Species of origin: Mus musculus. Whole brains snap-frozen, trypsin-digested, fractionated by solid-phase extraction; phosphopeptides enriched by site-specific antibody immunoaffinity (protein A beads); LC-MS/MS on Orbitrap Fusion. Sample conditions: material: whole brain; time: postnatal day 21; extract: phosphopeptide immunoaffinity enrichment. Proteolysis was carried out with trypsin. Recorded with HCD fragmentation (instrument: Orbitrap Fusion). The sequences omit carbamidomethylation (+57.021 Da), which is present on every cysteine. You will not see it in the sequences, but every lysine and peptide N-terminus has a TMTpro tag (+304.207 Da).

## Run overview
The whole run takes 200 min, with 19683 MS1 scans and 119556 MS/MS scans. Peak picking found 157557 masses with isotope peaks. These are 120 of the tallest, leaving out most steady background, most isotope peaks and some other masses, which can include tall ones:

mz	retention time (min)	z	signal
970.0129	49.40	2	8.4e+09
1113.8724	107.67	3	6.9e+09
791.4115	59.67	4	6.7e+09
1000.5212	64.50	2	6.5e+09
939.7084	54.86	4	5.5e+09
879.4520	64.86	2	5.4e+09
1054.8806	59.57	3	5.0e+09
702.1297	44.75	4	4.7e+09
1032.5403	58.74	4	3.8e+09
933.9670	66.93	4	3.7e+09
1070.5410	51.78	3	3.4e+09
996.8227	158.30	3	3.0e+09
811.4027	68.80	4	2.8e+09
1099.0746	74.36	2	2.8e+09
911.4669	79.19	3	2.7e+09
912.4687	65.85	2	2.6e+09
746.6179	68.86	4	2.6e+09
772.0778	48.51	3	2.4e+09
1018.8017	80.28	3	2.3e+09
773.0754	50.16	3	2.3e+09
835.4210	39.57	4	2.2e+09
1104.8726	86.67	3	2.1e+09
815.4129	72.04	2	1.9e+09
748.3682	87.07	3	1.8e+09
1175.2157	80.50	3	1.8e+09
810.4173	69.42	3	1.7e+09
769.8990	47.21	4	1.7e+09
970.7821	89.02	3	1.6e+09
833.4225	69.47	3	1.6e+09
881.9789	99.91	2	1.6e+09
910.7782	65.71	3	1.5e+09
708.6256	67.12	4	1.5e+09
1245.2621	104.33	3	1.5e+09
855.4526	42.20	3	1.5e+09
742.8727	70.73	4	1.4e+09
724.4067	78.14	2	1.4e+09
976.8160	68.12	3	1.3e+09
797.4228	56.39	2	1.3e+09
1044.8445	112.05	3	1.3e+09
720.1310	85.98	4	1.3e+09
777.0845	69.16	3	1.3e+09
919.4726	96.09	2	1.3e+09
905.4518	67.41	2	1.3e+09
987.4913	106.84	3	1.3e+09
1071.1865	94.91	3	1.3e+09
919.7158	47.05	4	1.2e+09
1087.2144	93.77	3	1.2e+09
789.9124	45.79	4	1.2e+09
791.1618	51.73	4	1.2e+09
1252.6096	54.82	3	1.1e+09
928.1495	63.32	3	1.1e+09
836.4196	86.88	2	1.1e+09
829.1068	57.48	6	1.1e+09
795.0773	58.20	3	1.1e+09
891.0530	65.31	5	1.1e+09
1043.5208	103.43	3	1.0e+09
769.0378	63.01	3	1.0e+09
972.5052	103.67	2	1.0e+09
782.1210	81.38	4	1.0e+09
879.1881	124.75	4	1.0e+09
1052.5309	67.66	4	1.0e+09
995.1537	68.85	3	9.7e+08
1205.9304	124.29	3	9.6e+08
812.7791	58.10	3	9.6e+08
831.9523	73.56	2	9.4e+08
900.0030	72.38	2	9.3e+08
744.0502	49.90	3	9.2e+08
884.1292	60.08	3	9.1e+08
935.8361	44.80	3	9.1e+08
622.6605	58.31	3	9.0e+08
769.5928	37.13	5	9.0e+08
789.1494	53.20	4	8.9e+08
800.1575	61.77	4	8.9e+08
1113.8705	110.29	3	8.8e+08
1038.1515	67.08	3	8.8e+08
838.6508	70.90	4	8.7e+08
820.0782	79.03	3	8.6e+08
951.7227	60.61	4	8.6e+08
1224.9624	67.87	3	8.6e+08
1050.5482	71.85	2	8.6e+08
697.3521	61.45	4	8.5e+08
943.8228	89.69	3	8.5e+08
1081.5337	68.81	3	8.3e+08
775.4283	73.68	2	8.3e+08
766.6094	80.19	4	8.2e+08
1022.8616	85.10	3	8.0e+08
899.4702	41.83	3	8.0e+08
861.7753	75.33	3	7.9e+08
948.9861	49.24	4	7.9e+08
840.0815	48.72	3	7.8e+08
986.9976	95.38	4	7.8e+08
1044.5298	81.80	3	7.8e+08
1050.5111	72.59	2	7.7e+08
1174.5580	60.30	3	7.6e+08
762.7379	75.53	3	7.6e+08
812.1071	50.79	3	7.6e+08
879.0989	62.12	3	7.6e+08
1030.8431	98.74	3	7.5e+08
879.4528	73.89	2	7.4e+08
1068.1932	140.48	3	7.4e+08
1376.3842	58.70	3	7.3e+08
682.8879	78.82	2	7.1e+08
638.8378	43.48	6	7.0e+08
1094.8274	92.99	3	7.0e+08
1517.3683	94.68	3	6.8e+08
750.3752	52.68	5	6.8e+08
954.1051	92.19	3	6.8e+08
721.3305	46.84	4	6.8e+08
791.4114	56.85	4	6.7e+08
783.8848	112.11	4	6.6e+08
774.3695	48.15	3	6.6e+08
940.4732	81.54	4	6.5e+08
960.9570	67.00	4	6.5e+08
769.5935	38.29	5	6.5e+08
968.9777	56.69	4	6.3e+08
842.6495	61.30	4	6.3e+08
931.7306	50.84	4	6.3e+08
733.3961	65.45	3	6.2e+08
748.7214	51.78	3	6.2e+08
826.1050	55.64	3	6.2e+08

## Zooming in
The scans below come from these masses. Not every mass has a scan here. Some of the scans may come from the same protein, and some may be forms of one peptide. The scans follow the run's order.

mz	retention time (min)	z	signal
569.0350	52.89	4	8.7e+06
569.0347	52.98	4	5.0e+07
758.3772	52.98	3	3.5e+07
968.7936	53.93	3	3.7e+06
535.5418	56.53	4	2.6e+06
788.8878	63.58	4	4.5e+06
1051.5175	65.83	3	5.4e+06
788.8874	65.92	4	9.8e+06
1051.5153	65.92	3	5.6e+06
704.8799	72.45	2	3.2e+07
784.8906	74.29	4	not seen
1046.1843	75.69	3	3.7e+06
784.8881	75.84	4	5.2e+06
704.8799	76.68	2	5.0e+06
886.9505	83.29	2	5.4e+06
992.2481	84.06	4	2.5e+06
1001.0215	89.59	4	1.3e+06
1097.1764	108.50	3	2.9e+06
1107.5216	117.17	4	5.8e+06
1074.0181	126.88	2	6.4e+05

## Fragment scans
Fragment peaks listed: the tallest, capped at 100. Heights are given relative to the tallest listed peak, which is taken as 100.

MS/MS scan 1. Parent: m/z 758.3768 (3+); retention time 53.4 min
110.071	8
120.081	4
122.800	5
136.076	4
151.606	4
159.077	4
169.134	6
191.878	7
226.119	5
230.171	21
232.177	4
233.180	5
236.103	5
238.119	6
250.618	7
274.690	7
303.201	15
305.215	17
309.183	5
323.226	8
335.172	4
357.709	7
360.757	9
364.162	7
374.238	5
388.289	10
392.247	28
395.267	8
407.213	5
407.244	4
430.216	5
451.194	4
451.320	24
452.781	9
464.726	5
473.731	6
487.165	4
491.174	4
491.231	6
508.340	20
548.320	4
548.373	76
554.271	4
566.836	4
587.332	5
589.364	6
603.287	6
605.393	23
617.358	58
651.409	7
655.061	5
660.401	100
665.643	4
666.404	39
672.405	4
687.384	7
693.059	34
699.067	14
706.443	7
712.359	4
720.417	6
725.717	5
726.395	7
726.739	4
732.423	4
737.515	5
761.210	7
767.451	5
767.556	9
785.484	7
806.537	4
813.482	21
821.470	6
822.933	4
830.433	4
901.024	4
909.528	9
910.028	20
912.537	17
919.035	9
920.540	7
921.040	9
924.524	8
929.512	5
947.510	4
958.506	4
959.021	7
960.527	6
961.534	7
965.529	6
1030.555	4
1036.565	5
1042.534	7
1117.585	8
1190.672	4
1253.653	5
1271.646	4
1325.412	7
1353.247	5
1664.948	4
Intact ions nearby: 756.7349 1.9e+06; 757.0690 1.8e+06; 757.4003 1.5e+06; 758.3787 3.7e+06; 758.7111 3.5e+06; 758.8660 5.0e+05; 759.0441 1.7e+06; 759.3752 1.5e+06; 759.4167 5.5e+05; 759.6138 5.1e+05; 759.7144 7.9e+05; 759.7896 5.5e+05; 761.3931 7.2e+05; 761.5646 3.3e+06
Annotation: internal-PAG (226.12); y2++ (274.69); whole tag (305.22); b1 (392.25); y1 (451.32); y2 (548.37); a3 (589.36); b3 (617.36); y4 (706.44); prec-H3PO4+++ (725.72); a5 (785.48); b5 (813.48); y5 (821.47); y7-H2O (947.51); y7 (965.53); y8 (1036.57); b7-H3PO4 (1042.53)
Shortlist:
  SPQPVCS(+79.97)PAGSDGTPK [probable]
  SPQPVCS(+79.97)PAGSDTGPK [unlikely]
The peaks leave doubt about the order of one residue pair.
Protein: Nipped-B-like protein (Nipbl, Q6KCD5)

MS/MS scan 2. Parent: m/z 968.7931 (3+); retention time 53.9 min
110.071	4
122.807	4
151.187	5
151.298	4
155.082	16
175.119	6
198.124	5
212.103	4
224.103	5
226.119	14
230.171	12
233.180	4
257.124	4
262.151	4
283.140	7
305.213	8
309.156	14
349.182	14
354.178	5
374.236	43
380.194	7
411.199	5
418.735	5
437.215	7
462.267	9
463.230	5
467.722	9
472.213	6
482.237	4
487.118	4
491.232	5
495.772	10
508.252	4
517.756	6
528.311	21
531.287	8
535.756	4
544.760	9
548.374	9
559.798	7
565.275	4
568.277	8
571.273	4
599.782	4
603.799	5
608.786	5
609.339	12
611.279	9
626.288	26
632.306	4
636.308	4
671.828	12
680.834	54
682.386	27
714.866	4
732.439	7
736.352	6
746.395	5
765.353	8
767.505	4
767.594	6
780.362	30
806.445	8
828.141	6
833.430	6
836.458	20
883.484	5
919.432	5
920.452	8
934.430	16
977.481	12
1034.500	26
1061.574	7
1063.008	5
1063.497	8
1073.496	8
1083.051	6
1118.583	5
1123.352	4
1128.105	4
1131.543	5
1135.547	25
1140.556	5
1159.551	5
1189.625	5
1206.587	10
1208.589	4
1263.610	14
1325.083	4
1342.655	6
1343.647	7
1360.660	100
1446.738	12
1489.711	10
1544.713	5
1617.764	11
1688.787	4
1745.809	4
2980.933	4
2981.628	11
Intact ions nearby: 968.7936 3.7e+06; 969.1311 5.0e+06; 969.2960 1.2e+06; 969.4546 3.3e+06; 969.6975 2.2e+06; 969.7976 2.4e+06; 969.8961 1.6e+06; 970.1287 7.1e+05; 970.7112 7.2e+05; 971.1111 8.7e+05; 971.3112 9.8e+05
Annotation: imm. H (110.07); internal-PG (155.08); y1 (175.12); internal-GPG (212.10); internal-PGA (226.12); internal-GAGA (257.12); y2 (262.15); internal-GPGA (283.14); whole tag (305.21); internal-PGPG (309.16); y3 (349.18); internal-PGAGA (354.18); internal-PGPGA (380.19); internal-PGAGAG (411.20); internal-PGPGAG (437.22); y4 (462.27); internal-PGPGPG (463.23); b1 (472.21); y10++ (517.76); b3-H3PO4 (528.31); y11++ (568.28); y12++ (603.80); y5 (609.34); b3 (626.29); y13++ (632.31); y14-H2O++ (671.83); y14++ (680.83); b5-H3PO4 (682.39); y15-H2O++ (736.35); y6 (746.40); b5 (780.36); y7 (833.43); b7-H3PO4 (836.46); y8 (920.45); b7 (934.43); y9 (977.48); y10 (1034.50); b10-H3PO4 (1061.57); y24++ (1063.01); b11-H3PO4 (1118.58); y26-NH3++ (1131.54); y11 (1135.55); b10 (1159.55); b12-H3PO4 (1189.63); y12 (1206.59); y13 (1263.61); y14-H2O (1342.66); y14-NH3 (1343.65); y14 (1360.66); b15-H3PO4 (1446.74); y15 (1489.71); b15 (1544.71); y17 (1617.76); y18 (1688.79); y19 (1745.81)
Shortlist:
  S(+79.97)PGPGPGPGAGAGAEPGATGGSSHFISSR [confident]
Protein: ATPase family, AAA domain containing 2B (Atad2b, E9Q166)

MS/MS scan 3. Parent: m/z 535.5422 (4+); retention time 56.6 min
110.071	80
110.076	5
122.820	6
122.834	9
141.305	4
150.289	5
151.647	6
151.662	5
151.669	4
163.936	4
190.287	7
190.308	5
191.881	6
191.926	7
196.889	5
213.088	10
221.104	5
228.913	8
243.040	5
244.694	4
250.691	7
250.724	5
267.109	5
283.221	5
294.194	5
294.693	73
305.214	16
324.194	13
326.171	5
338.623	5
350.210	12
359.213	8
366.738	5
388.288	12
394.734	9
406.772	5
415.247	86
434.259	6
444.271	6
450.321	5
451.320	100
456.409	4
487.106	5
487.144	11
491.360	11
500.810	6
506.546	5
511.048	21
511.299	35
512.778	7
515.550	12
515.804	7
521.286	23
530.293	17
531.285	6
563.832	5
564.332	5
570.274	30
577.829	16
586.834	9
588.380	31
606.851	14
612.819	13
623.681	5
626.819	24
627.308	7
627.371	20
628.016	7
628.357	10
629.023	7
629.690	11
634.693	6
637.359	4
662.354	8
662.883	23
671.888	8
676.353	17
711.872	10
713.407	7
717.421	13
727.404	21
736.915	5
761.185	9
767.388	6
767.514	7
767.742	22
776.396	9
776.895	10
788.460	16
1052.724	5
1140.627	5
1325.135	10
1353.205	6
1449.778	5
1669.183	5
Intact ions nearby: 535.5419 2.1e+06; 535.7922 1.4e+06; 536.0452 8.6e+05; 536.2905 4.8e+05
Annotation: imm. H (110.07); internal-PD (213.09); internal-EH (267.11); y2++ (294.69); whole tag (305.21); b3++ (324.19); internal-PDI (326.17); y3-H2O++ (350.21); y3++ (359.21); y4++ (394.73); b5-H3PO4++ (415.25); b1 (434.26); y5++ (444.27); y1 (451.32); y6++ (500.81); prec-H3PO4++++ (511.05); prec-H3PO4++++ isotope (511.30); b7-H3PO4++ (521.29); prec-NH3++++ (531.29); b7++ (570.27); b8-H3PO4++ (577.83); y2 (588.38); y8++ (606.85); b8++ (626.82); b9-H3PO4++ (627.37); b10-H3PO4++ (662.88); b9++ (676.35); b10++ (711.87); y3 (717.42); b11-H3PO4++ (727.40); b11-H2O++ (767.39); b11++ (776.40); b11++ isotope (776.90); y4 (788.46)
Shortlist:
  EGRLS(+79.97)PDIVAEHK [confident]
Protein: NAD(P)H dehydrogenase [quinone] 1 (Nqo1, Q64669)

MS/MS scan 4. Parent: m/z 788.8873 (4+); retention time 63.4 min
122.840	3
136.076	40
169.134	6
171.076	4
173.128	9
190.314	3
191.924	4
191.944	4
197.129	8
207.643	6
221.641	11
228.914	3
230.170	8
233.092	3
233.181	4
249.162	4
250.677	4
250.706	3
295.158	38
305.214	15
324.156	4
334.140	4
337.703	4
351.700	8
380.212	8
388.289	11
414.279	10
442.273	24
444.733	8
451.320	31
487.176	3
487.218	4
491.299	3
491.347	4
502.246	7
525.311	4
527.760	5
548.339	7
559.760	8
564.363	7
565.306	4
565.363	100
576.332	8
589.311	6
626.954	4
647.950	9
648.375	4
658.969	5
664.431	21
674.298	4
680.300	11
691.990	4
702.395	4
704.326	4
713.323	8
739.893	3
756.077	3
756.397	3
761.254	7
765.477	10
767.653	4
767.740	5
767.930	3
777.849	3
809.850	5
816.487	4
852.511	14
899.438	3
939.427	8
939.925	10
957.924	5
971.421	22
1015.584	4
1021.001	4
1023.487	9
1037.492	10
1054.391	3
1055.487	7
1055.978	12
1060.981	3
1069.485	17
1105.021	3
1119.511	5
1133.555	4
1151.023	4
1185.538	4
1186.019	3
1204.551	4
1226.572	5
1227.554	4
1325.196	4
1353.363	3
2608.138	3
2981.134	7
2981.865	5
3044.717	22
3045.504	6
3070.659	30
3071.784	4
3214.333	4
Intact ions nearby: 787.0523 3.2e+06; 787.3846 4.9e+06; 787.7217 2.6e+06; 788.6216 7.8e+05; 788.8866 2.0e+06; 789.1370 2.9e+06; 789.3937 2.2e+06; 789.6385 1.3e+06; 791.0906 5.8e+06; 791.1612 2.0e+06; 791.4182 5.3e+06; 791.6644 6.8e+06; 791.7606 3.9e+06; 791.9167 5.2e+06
Annotation: imm. Y (136.08); internal-PV-CO (169.13); internal-PV (197.13); b1++ (221.64); b2++ (295.16); whole tag (305.21); internal-PPE (324.16); b3++ (351.70); b4++ (380.21); a1 (414.28); b1 (442.27); b5++ (444.73); y1 (451.32); b6++ (502.25); b2-CH4SO (525.31); y2-NH3 (548.34); b7++ (559.76); y2 (565.36); b2 (589.31); b13+++ (647.95); y3 (664.43); b14+++ (680.30); b3 (702.40); b15+++ (713.32); y4 (765.48); y11++ (767.93); b10++ (809.85); y5 (852.51); b13++ (971.42); y6 (1015.58); b15++ (1069.49); b16++ (1151.02); b17-NH3++ (1186.02)
Shortlist:
  HM(+15.99)LGEDDY(+79.97)TRPPEPVYSTVNK [probable]
Protein: Discs large MAGUK scaffold protein 2 (Dlg2, E9Q2L2)

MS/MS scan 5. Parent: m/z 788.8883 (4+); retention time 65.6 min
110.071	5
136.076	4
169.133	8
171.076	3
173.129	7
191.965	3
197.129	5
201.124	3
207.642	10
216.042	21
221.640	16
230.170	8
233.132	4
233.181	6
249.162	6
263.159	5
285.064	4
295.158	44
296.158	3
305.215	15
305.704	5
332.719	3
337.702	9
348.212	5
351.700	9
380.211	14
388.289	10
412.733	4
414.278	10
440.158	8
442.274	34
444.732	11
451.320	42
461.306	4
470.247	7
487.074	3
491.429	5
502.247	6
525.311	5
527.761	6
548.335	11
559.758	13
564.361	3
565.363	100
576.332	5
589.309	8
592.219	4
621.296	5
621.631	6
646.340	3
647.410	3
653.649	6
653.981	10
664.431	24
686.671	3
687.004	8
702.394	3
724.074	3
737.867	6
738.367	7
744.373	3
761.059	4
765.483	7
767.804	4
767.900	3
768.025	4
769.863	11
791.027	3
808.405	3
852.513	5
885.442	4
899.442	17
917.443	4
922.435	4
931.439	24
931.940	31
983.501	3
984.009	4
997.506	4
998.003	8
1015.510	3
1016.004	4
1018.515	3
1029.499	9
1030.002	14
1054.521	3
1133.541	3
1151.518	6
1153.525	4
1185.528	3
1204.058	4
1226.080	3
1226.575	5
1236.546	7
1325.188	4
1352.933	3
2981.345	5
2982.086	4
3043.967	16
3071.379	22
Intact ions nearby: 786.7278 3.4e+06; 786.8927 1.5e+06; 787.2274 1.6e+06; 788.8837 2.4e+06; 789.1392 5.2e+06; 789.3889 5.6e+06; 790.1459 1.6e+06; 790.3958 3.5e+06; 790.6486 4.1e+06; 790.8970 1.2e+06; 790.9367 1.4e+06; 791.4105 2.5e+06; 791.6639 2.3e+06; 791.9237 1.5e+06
Same precursor as scan 4, but 2 min later. A modification may sit on another residue here, which would move the fragments between the two sites. Recurring here: scan 4's b5++, b6++, b7++, y1, y2, y3, y4 and y5.
Annotation: imm. H (110.07); imm. Y (136.08); internal-PV-CO (169.13); internal-TV-CO (173.13); internal-PV (197.13); internal-TV (201.12); imm. Y(ph) (216.04); b1++ (221.64); b2++ (295.16); whole tag (305.22); y3++ (332.72); b3++ (351.70); b4++ (380.21); a1 (414.28); internal-PVY(+79.97) (440.16); b1 (442.27); b5++ (444.73); y1 (451.32); b6++ (502.25); b2-CH4SO (525.31); y2-NH3 (548.34); b7++ (559.76); y2 (565.36); b2 (589.31); b13+++ (621.30); b13+++ isotope (621.63); y8++ (646.34); y3-NH3 (647.41); b14+++ (653.65); b14+++ isotope (653.98); y3 (664.43); b15+++ (686.67); b3 (702.39); y4 (765.48); b10++ (769.86); y5 (852.51); b13-H2O++ (922.44); b13++ (931.44); b13++ isotope (931.94); b15++ (1029.50); b15++ isotope (1030.00); b17-H2O++ (1185.53); y18++ (1226.08); y18++ isotope (1226.58); b18-NH3++ (1236.55)
Shortlist:
  HM(+15.99)LGEDDYTRPPEPVY(+79.97)STVNK [confident]
Protein: Discs large MAGUK scaffold protein 2 (Dlg2, E9Q2L2)

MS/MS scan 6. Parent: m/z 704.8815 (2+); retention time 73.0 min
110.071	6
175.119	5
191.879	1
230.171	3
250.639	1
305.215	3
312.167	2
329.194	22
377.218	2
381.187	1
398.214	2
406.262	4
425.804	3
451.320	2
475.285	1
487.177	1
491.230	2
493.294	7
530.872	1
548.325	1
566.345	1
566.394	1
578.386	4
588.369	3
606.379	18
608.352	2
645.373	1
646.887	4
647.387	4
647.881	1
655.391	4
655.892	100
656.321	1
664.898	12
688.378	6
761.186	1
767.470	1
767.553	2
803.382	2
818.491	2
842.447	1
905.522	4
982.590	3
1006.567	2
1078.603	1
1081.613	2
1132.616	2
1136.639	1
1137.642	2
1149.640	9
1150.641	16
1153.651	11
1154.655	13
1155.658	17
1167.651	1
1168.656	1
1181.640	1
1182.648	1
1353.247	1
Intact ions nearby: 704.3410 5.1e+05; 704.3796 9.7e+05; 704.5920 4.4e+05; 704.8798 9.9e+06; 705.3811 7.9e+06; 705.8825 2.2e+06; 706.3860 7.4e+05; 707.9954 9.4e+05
Annotation: y1 (175.12); whole tag (305.22); y3-NH3 (312.17); y3 (329.19); y4-H3PO4 (398.21); b1 (406.26); b2-H2O (475.29); b2 (493.29); a3 (578.39); b3-H2O (588.37); b3 (606.38); y6-H3PO4 (608.35); prec-H3PO4++ (655.89); y7 (803.38); y8-H3PO4 (818.49); y9-H3PO4 (905.52); b7-H3PO4 (982.59)
Shortlist:
  TSLPPIS(+79.97)PGR [confident]
Protein: Discs large MAGUK scaffold protein 2 (Dlg2, E9Q2L2)

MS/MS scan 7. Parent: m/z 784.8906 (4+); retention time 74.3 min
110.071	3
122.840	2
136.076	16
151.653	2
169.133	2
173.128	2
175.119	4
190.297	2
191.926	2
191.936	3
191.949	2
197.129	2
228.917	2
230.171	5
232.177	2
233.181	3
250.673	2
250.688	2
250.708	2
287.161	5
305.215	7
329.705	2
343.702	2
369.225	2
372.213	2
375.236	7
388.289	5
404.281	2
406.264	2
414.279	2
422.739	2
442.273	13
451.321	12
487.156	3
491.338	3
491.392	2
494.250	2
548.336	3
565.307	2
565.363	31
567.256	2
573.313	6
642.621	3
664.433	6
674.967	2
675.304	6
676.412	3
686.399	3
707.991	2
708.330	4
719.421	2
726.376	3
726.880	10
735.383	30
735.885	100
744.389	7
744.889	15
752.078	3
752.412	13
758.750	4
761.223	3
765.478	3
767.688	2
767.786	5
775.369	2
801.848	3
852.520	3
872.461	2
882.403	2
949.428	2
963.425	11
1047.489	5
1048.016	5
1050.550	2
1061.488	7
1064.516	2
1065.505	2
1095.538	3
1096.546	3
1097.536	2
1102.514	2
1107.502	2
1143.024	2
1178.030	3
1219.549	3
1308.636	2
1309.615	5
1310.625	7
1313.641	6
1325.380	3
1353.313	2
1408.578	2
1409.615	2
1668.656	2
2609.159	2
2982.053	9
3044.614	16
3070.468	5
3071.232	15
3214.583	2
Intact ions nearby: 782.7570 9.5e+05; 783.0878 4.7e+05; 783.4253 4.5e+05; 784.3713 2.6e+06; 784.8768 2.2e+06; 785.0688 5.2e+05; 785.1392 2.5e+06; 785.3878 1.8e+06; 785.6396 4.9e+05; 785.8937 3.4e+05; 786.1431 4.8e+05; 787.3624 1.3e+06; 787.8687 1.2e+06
Against scan 4, the neutral mass is about 15.99 Da lighter. Recurring here: that scan's b1, y1, y2, y3, y4 and y5. Moved by the same mass, divided by the ion's charge: scan 4's b2 to 573.31, b2++ to 287.16, b3 to 686.40, b3++ to 343.70, b4++ to 372.21.
Annotation: imm. H (110.07); imm. Y (136.08); b2++ (287.16); whole tag (305.22); b3++ (343.70); b4++ (372.21); a1 (414.28); b1 (442.27); y1 (451.32); b6++ (494.25); y2-NH3 (548.34); y2 (565.36); b11+++ (567.26); b2 (573.31); b13+++ (642.62); y3 (664.43); b14+++ (674.97); b3 (686.40); b15+++ (707.99); b15+++ isotope (708.33); y4 (765.48); b10++ (801.85); y5 (852.52); b5 (872.46); b13++ (963.43); b15++ (1061.49); b7 (1102.51); b16++ (1143.02); b17-NH3++ (1178.03)
Shortlist:
  HMLGEDDY(+79.97)TRPPEPVYSTVNK [probable]
  HMLGEDDYT(+79.97)RPPEPVYSTVNK [unlikely]
The fragments leave the site open.
Protein: Discs large MAGUK scaffold protein 2 (Dlg2, E9Q2L2)

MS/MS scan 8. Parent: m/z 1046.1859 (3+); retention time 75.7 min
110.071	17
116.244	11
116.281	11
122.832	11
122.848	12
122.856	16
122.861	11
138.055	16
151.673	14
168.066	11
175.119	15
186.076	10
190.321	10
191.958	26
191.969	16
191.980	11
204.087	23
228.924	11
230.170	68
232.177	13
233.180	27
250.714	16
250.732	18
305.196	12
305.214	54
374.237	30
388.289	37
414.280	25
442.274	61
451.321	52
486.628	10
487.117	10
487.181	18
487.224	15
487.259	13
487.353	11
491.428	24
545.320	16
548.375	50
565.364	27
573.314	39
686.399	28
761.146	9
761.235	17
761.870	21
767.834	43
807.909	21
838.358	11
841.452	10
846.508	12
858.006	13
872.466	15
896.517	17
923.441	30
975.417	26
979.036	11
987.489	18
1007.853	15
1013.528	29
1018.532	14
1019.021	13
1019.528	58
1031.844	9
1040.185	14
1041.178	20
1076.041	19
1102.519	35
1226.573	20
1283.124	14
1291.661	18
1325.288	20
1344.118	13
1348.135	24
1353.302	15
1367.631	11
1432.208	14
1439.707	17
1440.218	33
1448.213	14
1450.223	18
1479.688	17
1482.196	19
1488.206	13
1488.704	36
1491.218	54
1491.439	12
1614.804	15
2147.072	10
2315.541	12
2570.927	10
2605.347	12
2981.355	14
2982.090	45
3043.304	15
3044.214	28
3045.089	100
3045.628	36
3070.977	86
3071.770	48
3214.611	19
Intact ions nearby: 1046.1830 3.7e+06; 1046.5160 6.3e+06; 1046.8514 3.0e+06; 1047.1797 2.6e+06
Same neutral mass as scan 7, at another charge. A modification may sit on another residue here, which would move the fragments between the two sites. Recurring here: scan 7's b1, b2, b3, b5, b7, y1 and y2.
Annotation: imm. H (110.07); whole tag (305.21); y4-H2O++ (374.24); a1 (414.28); b1 (442.27); y1 (451.32); a2 (545.32); y2 (565.36); b2 (573.31); b3 (686.40); b10++ (761.87); y11++ (807.91); b5 (872.47); b13++ (923.44); b6 (987.49); prec-H3PO4+++ (1013.53); prec-H2O+++ (1040.19); b7 (1102.52); y8 (1291.66); y20++ (1348.14); y11 (1614.80)
Shortlist:
  HMLGEDDYTRPPEPVY(+79.97)STVNK [probable]
Protein: Discs large MAGUK scaffold protein 2 (Dlg2, E9Q2L2)

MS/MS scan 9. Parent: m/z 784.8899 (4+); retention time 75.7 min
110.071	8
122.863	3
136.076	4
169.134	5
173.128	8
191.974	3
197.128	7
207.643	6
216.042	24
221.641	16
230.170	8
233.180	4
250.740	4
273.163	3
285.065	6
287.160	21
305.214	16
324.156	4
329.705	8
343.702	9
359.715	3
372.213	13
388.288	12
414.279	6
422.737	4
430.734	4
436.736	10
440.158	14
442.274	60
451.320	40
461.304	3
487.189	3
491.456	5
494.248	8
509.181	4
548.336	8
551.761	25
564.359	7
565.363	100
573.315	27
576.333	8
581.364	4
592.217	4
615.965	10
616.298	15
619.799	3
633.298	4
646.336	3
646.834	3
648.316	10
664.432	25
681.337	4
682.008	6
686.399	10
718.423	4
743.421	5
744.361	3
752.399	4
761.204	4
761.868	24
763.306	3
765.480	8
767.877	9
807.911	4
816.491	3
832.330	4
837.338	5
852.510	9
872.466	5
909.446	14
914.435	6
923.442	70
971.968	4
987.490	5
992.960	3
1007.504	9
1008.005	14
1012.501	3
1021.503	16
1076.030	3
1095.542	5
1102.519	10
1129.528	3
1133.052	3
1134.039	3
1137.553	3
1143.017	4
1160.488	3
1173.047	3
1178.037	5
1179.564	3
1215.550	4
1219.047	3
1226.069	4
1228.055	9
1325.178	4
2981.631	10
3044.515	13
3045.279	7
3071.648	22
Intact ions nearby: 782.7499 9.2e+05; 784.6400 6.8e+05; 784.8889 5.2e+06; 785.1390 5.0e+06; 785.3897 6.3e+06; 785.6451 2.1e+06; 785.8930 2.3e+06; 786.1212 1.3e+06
Same precursor as scan 7. A modification may sit on another residue here, which would move the fragments between the two sites. Recurring here: that scan's b6++, b7, b16++, y1, y2, y3, y4 and y5.
Annotation: imm. H (110.07); imm. Y (136.08); internal-PV-CO (169.13); internal-PV (197.13); imm. Y(ph) (216.04); b1++ (221.64); b2++ (287.16); whole tag (305.21); internal-PPE (324.16); b3++ (343.70); b4++ (372.21); a1 (414.28); b5++ (436.74); internal-PVY(+79.97) (440.16); b1 (442.27); y1 (451.32); b6++ (494.25); y2-NH3 (548.34); b7++ (551.76); y2 (565.36); b2 (573.32); b13+++ (615.97); b13+++ isotope (616.30); b8++ (633.30); y8++ (646.34); y8++ isotope (646.83); b14+++ (648.32); y3 (664.43); b15+++ (681.34); b3 (686.40); b4 (743.42); b10++ (761.87); internal-PPEPVY(+79.97) (763.31); y4 (765.48); y11++ (807.91); y5 (852.51); b5 (872.47); b13-H2O++ (914.44); b13++ (923.44); b14++ (971.97); b6 (987.49); b15-H2O++ (1012.50); b15++ (1021.50); y6 (1095.54); b7 (1102.52); y16++ (1133.05); b16++ (1143.02); y18++ (1226.07); b18-H2O++ (1228.06)
Shortlist:
  HMLGEDDYTRPPEPVY(+79.97)STVNK [confident]
Protein: Discs large MAGUK scaffold protein 2 (Dlg2, E9Q2L2)

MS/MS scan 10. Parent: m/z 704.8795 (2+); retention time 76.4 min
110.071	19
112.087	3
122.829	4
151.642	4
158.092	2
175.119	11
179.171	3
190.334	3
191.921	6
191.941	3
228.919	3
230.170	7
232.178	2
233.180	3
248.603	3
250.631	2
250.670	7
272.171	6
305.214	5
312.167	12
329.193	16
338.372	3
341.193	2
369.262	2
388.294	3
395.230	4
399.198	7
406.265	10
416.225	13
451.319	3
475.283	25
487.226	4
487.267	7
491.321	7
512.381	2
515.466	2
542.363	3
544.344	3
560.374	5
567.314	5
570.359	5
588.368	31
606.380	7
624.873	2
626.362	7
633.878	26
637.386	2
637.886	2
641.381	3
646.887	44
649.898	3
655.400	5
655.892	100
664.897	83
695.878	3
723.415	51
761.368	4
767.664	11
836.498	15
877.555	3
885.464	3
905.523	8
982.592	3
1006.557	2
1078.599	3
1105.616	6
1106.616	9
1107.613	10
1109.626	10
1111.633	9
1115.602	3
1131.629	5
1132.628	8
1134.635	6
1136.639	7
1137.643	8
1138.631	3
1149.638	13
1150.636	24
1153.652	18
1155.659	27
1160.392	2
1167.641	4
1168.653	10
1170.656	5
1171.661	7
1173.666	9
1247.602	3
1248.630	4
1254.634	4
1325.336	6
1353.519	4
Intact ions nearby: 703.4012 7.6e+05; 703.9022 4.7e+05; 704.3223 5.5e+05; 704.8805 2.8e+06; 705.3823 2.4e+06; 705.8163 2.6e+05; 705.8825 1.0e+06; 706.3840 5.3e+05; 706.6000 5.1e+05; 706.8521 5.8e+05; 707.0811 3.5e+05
The same precursor as scan 6, but 3 min later. A modification may sit on another residue here, which would move the fragments between the two sites. Recurring here: scan 6's b1, y1 and y3.
Annotation: imm. R-NH3 (112.09); y1-NH3 (158.09); y1 (175.12); whole tag (305.21); y3-NH3 (312.17); y3 (329.19); internal-PPIS (395.23); y4-NH3 (399.20); b1 (406.27); y4 (416.23); b2-H3PO4 (475.28); b3-H3PO4 (588.37); y6 (626.36); prec-H3PO4++ (655.89); prec-H2O++ (695.88); y7 (723.42); y8 (836.50); y9-H3PO4 (905.52); b7-H3PO4 (982.59)
Shortlist:
  TS(+79.97)LPPISPGR [confident]
Protein: Discs large MAGUK scaffold protein 2 (Dlg2, E9Q2L2)

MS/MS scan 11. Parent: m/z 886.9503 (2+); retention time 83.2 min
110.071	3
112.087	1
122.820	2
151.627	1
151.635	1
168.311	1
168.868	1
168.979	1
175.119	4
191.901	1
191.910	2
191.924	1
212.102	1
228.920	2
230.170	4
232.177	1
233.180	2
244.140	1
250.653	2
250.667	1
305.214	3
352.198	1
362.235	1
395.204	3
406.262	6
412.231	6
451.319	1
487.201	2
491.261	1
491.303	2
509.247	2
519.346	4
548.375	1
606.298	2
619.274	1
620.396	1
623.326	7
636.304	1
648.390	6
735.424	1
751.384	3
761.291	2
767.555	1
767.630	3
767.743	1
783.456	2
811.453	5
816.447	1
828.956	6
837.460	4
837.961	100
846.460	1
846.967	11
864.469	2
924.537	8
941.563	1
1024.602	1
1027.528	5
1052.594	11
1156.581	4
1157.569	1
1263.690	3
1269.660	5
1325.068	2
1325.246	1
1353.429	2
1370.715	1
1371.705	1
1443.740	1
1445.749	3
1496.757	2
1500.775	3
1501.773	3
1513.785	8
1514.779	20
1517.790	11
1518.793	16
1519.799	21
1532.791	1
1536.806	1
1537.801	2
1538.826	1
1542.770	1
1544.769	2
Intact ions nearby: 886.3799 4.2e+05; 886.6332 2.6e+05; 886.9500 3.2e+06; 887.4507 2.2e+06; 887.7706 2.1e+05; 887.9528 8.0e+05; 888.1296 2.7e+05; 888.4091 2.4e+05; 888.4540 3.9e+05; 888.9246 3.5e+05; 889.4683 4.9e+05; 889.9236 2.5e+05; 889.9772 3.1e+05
Annotation: imm. R-NH3 (112.09); y1 (175.12); internal-PN (212.10); y2-H3PO4 (244.14); whole tag (305.21); b1 (406.26); y4-H3PO4 (412.23); b2 (519.35); a3 (620.40); y6-H3PO4 (623.33); b3 (648.39); y7-H3PO4 (751.38); a4 (783.46); b4 (811.45); prec-H3PO4++ (837.96); y8-H3PO4 (864.47); b5 (924.54); a6 (1024.60); y9-H3PO4 (1027.53); b6 (1052.59); y10-H3PO4 (1156.58); b8 (1263.69); y11-H3PO4 (1269.66)
Shortlist:
  TIEYLQPNPAS(+79.97)R [confident]
Protein: Endophilin-A2 (Sh3gl1, Q62419) (or a close relative)

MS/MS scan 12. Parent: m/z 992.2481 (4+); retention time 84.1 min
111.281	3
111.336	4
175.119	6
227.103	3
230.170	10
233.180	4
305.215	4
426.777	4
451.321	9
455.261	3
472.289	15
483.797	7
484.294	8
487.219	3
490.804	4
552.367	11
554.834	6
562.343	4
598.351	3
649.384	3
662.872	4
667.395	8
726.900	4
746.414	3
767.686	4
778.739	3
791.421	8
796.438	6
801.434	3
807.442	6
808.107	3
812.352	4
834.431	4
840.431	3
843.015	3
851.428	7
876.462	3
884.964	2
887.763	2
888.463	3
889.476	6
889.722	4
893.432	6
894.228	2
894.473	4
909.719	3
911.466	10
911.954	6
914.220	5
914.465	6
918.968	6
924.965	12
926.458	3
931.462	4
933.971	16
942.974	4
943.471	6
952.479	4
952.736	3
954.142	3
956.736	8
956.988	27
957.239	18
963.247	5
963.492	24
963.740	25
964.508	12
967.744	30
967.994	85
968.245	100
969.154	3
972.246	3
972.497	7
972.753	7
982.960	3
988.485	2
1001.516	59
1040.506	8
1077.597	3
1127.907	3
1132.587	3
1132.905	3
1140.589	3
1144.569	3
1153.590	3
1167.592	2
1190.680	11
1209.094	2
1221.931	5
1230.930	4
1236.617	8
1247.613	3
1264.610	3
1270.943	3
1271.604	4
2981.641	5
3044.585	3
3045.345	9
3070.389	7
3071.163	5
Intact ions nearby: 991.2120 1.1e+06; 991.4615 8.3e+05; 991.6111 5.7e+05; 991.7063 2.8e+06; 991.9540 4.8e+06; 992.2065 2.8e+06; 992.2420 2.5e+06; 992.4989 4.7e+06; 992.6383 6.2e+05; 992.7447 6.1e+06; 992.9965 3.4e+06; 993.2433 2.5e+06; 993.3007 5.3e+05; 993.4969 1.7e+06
Annotation: y1 (175.12); whole tag (305.22); y4-NH3 (455.26); y4 (472.29); b3++ (490.80); b4++ (554.83); b5++ (598.35); b6++ (662.87); b7++ (726.90); b8++ (791.42); y7 (851.43); b10-H3PO4++ (876.46); y15++ (888.46); b11-H3PO4++ (933.97); y8 (964.51); prec-H3PO4++++ (967.74); prec-H3PO4++++ isotope (967.99); prec-H3PO4++++ 2nd isotope (968.25); b11++ (982.96); y17++ (1001.52); y9 (1077.60); b15-H3PO4++ (1153.59); y10 (1190.68); b26+++ (1230.93); b27+++ (1264.61)
Shortlist:
  NKEQSEQETS(+79.97)DPERGQEDLILSYEPVTR [possible]
  NKEQSEQET(+79.97)SDPERGQEDLILSYEPVTR [unlikely]
The fragments leave the site open.
Protein: Discs large MAGUK scaffold protein 2 (Dlg2, E9Q2L2)

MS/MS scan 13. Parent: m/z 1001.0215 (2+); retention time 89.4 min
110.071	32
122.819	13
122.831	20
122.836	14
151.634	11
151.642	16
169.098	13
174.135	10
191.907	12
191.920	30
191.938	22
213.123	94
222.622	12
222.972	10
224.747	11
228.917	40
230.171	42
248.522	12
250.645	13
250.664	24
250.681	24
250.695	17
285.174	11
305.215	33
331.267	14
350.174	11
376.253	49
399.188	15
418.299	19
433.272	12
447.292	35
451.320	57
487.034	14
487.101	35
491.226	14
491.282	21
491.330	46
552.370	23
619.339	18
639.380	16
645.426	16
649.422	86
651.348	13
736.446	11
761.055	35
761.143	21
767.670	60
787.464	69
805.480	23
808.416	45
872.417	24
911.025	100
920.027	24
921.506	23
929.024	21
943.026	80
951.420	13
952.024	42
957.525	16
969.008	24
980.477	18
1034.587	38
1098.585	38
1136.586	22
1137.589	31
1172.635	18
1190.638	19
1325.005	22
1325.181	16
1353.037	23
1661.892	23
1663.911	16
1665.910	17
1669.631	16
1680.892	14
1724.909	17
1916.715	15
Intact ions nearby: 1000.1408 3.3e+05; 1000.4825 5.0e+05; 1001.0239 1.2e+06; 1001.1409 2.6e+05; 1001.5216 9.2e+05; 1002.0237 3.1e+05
Annotation: whole tag (305.22); b1 (376.25); b2 (447.29); y1 (451.32); y2 (552.37); y3 (649.42); y5-H3PO4 (805.48); b5-CH4SO (808.42); b5 (872.42); b6-CH4SO (921.51); prec-H3PO4++ (952.02); b7-CH4SO (1034.59); b7 (1098.59)
Shortlist:
  AAM(+15.99)YDIISS(+79.97)PTK [possible]
  AAM(+15.99)YDIIS(+79.97)SPTK [possible]
The fragments leave the site open.
Protein: Nipped-B-like protein (Nipbl, Q6KCD5)

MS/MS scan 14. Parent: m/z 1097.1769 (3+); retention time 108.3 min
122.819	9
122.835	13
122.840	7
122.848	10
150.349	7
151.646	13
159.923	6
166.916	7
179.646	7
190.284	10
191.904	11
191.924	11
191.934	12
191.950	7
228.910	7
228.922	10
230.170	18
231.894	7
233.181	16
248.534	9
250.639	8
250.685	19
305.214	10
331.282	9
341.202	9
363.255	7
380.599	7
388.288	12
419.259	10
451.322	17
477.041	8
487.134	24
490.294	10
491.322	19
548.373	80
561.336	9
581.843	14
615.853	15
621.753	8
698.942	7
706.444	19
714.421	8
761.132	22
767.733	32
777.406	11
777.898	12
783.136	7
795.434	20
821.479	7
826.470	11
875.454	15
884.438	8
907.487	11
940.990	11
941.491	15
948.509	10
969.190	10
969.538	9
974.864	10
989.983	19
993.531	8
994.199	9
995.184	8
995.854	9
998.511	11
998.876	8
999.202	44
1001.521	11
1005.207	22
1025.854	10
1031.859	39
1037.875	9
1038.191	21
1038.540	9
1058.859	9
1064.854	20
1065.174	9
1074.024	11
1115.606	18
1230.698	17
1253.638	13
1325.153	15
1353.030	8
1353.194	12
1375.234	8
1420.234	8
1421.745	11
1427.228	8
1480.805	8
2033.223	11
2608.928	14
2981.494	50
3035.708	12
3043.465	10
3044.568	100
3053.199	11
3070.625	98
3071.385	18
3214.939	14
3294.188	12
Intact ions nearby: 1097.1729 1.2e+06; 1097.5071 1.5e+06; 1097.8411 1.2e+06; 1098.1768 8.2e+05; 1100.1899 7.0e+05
Compared with scan 1, the neutral mass is about 1016.40 Da heavier. Recurring here: that scan's y1, y2, y4 and y5.
Annotation: whole tag (305.21); b1 (419.26); y1 (451.32); b2 (490.29); y2 (548.37); b3 (561.34); b9-H3PO4++ (615.85); y4 (706.44); b11++ (777.41); b5 (795.43); y5 (821.48); b13-H3PO4++ (826.47); b13++ (875.45); b15-H3PO4++ (989.98); b17-H3PO4++ (1074.02); y9-H3PO4 (1115.61); b9-H3PO4 (1230.70)
Shortlist:
  NAASFPLRS(+79.97)PQPVCS(+79.97)PAGS(+79.97)DGTPK [probable]
Protein: Nipped-B-like protein (Nipbl, Q6KCD5)

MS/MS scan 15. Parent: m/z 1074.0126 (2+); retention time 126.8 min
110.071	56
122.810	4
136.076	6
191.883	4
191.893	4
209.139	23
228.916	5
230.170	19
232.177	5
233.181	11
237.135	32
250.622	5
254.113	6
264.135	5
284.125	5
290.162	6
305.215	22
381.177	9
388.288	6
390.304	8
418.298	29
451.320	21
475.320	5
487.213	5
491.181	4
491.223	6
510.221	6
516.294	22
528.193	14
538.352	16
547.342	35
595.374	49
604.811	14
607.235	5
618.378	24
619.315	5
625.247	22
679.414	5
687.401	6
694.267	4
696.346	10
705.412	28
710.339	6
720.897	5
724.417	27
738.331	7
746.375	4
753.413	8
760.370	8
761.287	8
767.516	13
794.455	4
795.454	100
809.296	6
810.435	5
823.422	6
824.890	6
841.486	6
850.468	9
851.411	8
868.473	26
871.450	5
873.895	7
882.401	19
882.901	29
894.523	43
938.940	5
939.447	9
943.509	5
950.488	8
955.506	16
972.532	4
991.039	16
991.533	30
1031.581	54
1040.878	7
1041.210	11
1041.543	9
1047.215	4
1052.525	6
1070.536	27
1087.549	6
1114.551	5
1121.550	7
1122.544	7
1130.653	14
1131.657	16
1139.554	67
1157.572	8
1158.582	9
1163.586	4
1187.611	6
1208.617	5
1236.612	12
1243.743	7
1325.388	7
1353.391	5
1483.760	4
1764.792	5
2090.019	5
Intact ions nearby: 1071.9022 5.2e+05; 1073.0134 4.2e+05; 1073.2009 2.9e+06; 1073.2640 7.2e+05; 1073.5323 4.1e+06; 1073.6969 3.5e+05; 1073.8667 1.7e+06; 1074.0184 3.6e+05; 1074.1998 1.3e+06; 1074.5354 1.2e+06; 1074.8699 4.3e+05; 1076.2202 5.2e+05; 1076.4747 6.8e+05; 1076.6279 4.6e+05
Annotation: whole tag (305.22); a1 (390.30); b1 (418.30); y1 (451.32); b2 (475.32); y2 (538.35); y4 (724.42); y5 (795.45)
Shortlist:
  LGS(+79.97)LAS(+79.97)DPFADASK [unlikely]
Protein: Eukaryotic translation initiation factor 1 (Eif1, J3QPZ8), if the peptide is right

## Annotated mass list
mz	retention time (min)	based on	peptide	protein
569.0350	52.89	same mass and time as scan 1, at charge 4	SPQPVCS(+79.97)PAGSDGTPK	Nipbl
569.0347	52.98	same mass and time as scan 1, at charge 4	SPQPVCS(+79.97)PAGSDGTPK	Nipbl
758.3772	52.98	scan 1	SPQPVCS(+79.97)PAGSDGTPK	Nipbl
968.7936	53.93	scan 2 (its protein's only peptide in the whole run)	S(+79.97)PGPGPGPGAGAGAEPGATGGSSHFISSR	Atad2b (rests on one peptide)
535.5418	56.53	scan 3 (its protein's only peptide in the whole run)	EGRLS(+79.97)PDIVAEHK	Nqo1 (rests on one peptide)
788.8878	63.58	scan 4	HM(+15.99)LGEDDY(+79.97)TRPPEPVYSTVNK	Dlg2
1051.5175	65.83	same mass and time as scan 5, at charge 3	HM(+15.99)LGEDDYTRPPEPVY(+79.97)STVNK	Dlg2
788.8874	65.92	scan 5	HM(+15.99)LGEDDYTRPPEPVY(+79.97)STVNK	Dlg2
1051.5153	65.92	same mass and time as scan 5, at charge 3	HM(+15.99)LGEDDYTRPPEPVY(+79.97)STVNK	Dlg2
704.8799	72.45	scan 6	TSLPPIS(+79.97)PGR	Dlg2
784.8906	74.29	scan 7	HMLGEDDY(+79.97)TRPPEPVYSTVNK (site uncertain)	Dlg2
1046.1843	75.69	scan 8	HMLGEDDYTRPPEPVY(+79.97)STVNK	Dlg2
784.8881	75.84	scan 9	HMLGEDDYTRPPEPVY(+79.97)STVNK	Dlg2
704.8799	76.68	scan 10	TS(+79.97)LPPISPGR	Dlg2
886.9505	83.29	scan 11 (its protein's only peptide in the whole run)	TIEYLQPNPAS(+79.97)R	Sh3gl1 (or a close relative) (rests on one peptide)
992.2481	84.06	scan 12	NKEQSEQETS(+79.97)DPERGQEDLILSYEPVTR (site uncertain)	Dlg2
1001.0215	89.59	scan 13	AAM(+15.99)YDIISS(+79.97)PTK (site uncertain)	Nipbl
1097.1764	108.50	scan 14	NAASFPLRS(+79.97)PQPVCS(+79.97)PAGS(+79.97)DGTPK	Nipbl
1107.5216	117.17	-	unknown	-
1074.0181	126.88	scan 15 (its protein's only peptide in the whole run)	LGS(+79.97)LAS(+79.97)DPFADASK (only a guess)	Eif1, if the peptide is right (rests on one peptide)

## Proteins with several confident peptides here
- Scans 1, 13 and 14: 3 peptides of Nipped-B-like protein (Nipbl, Q6KCD5). These scans cover residues 266-289 and 342-353 of its 2798 residues.
- Scans 4, 5, 6, 7, 8, 9, 10 and 12: 3 peptides of Discs large MAGUK scaffold protein 2 (Dlg2, E9Q2L2). These scans cover residues 317-326, 333-353 and 647-674 of its 870 residues.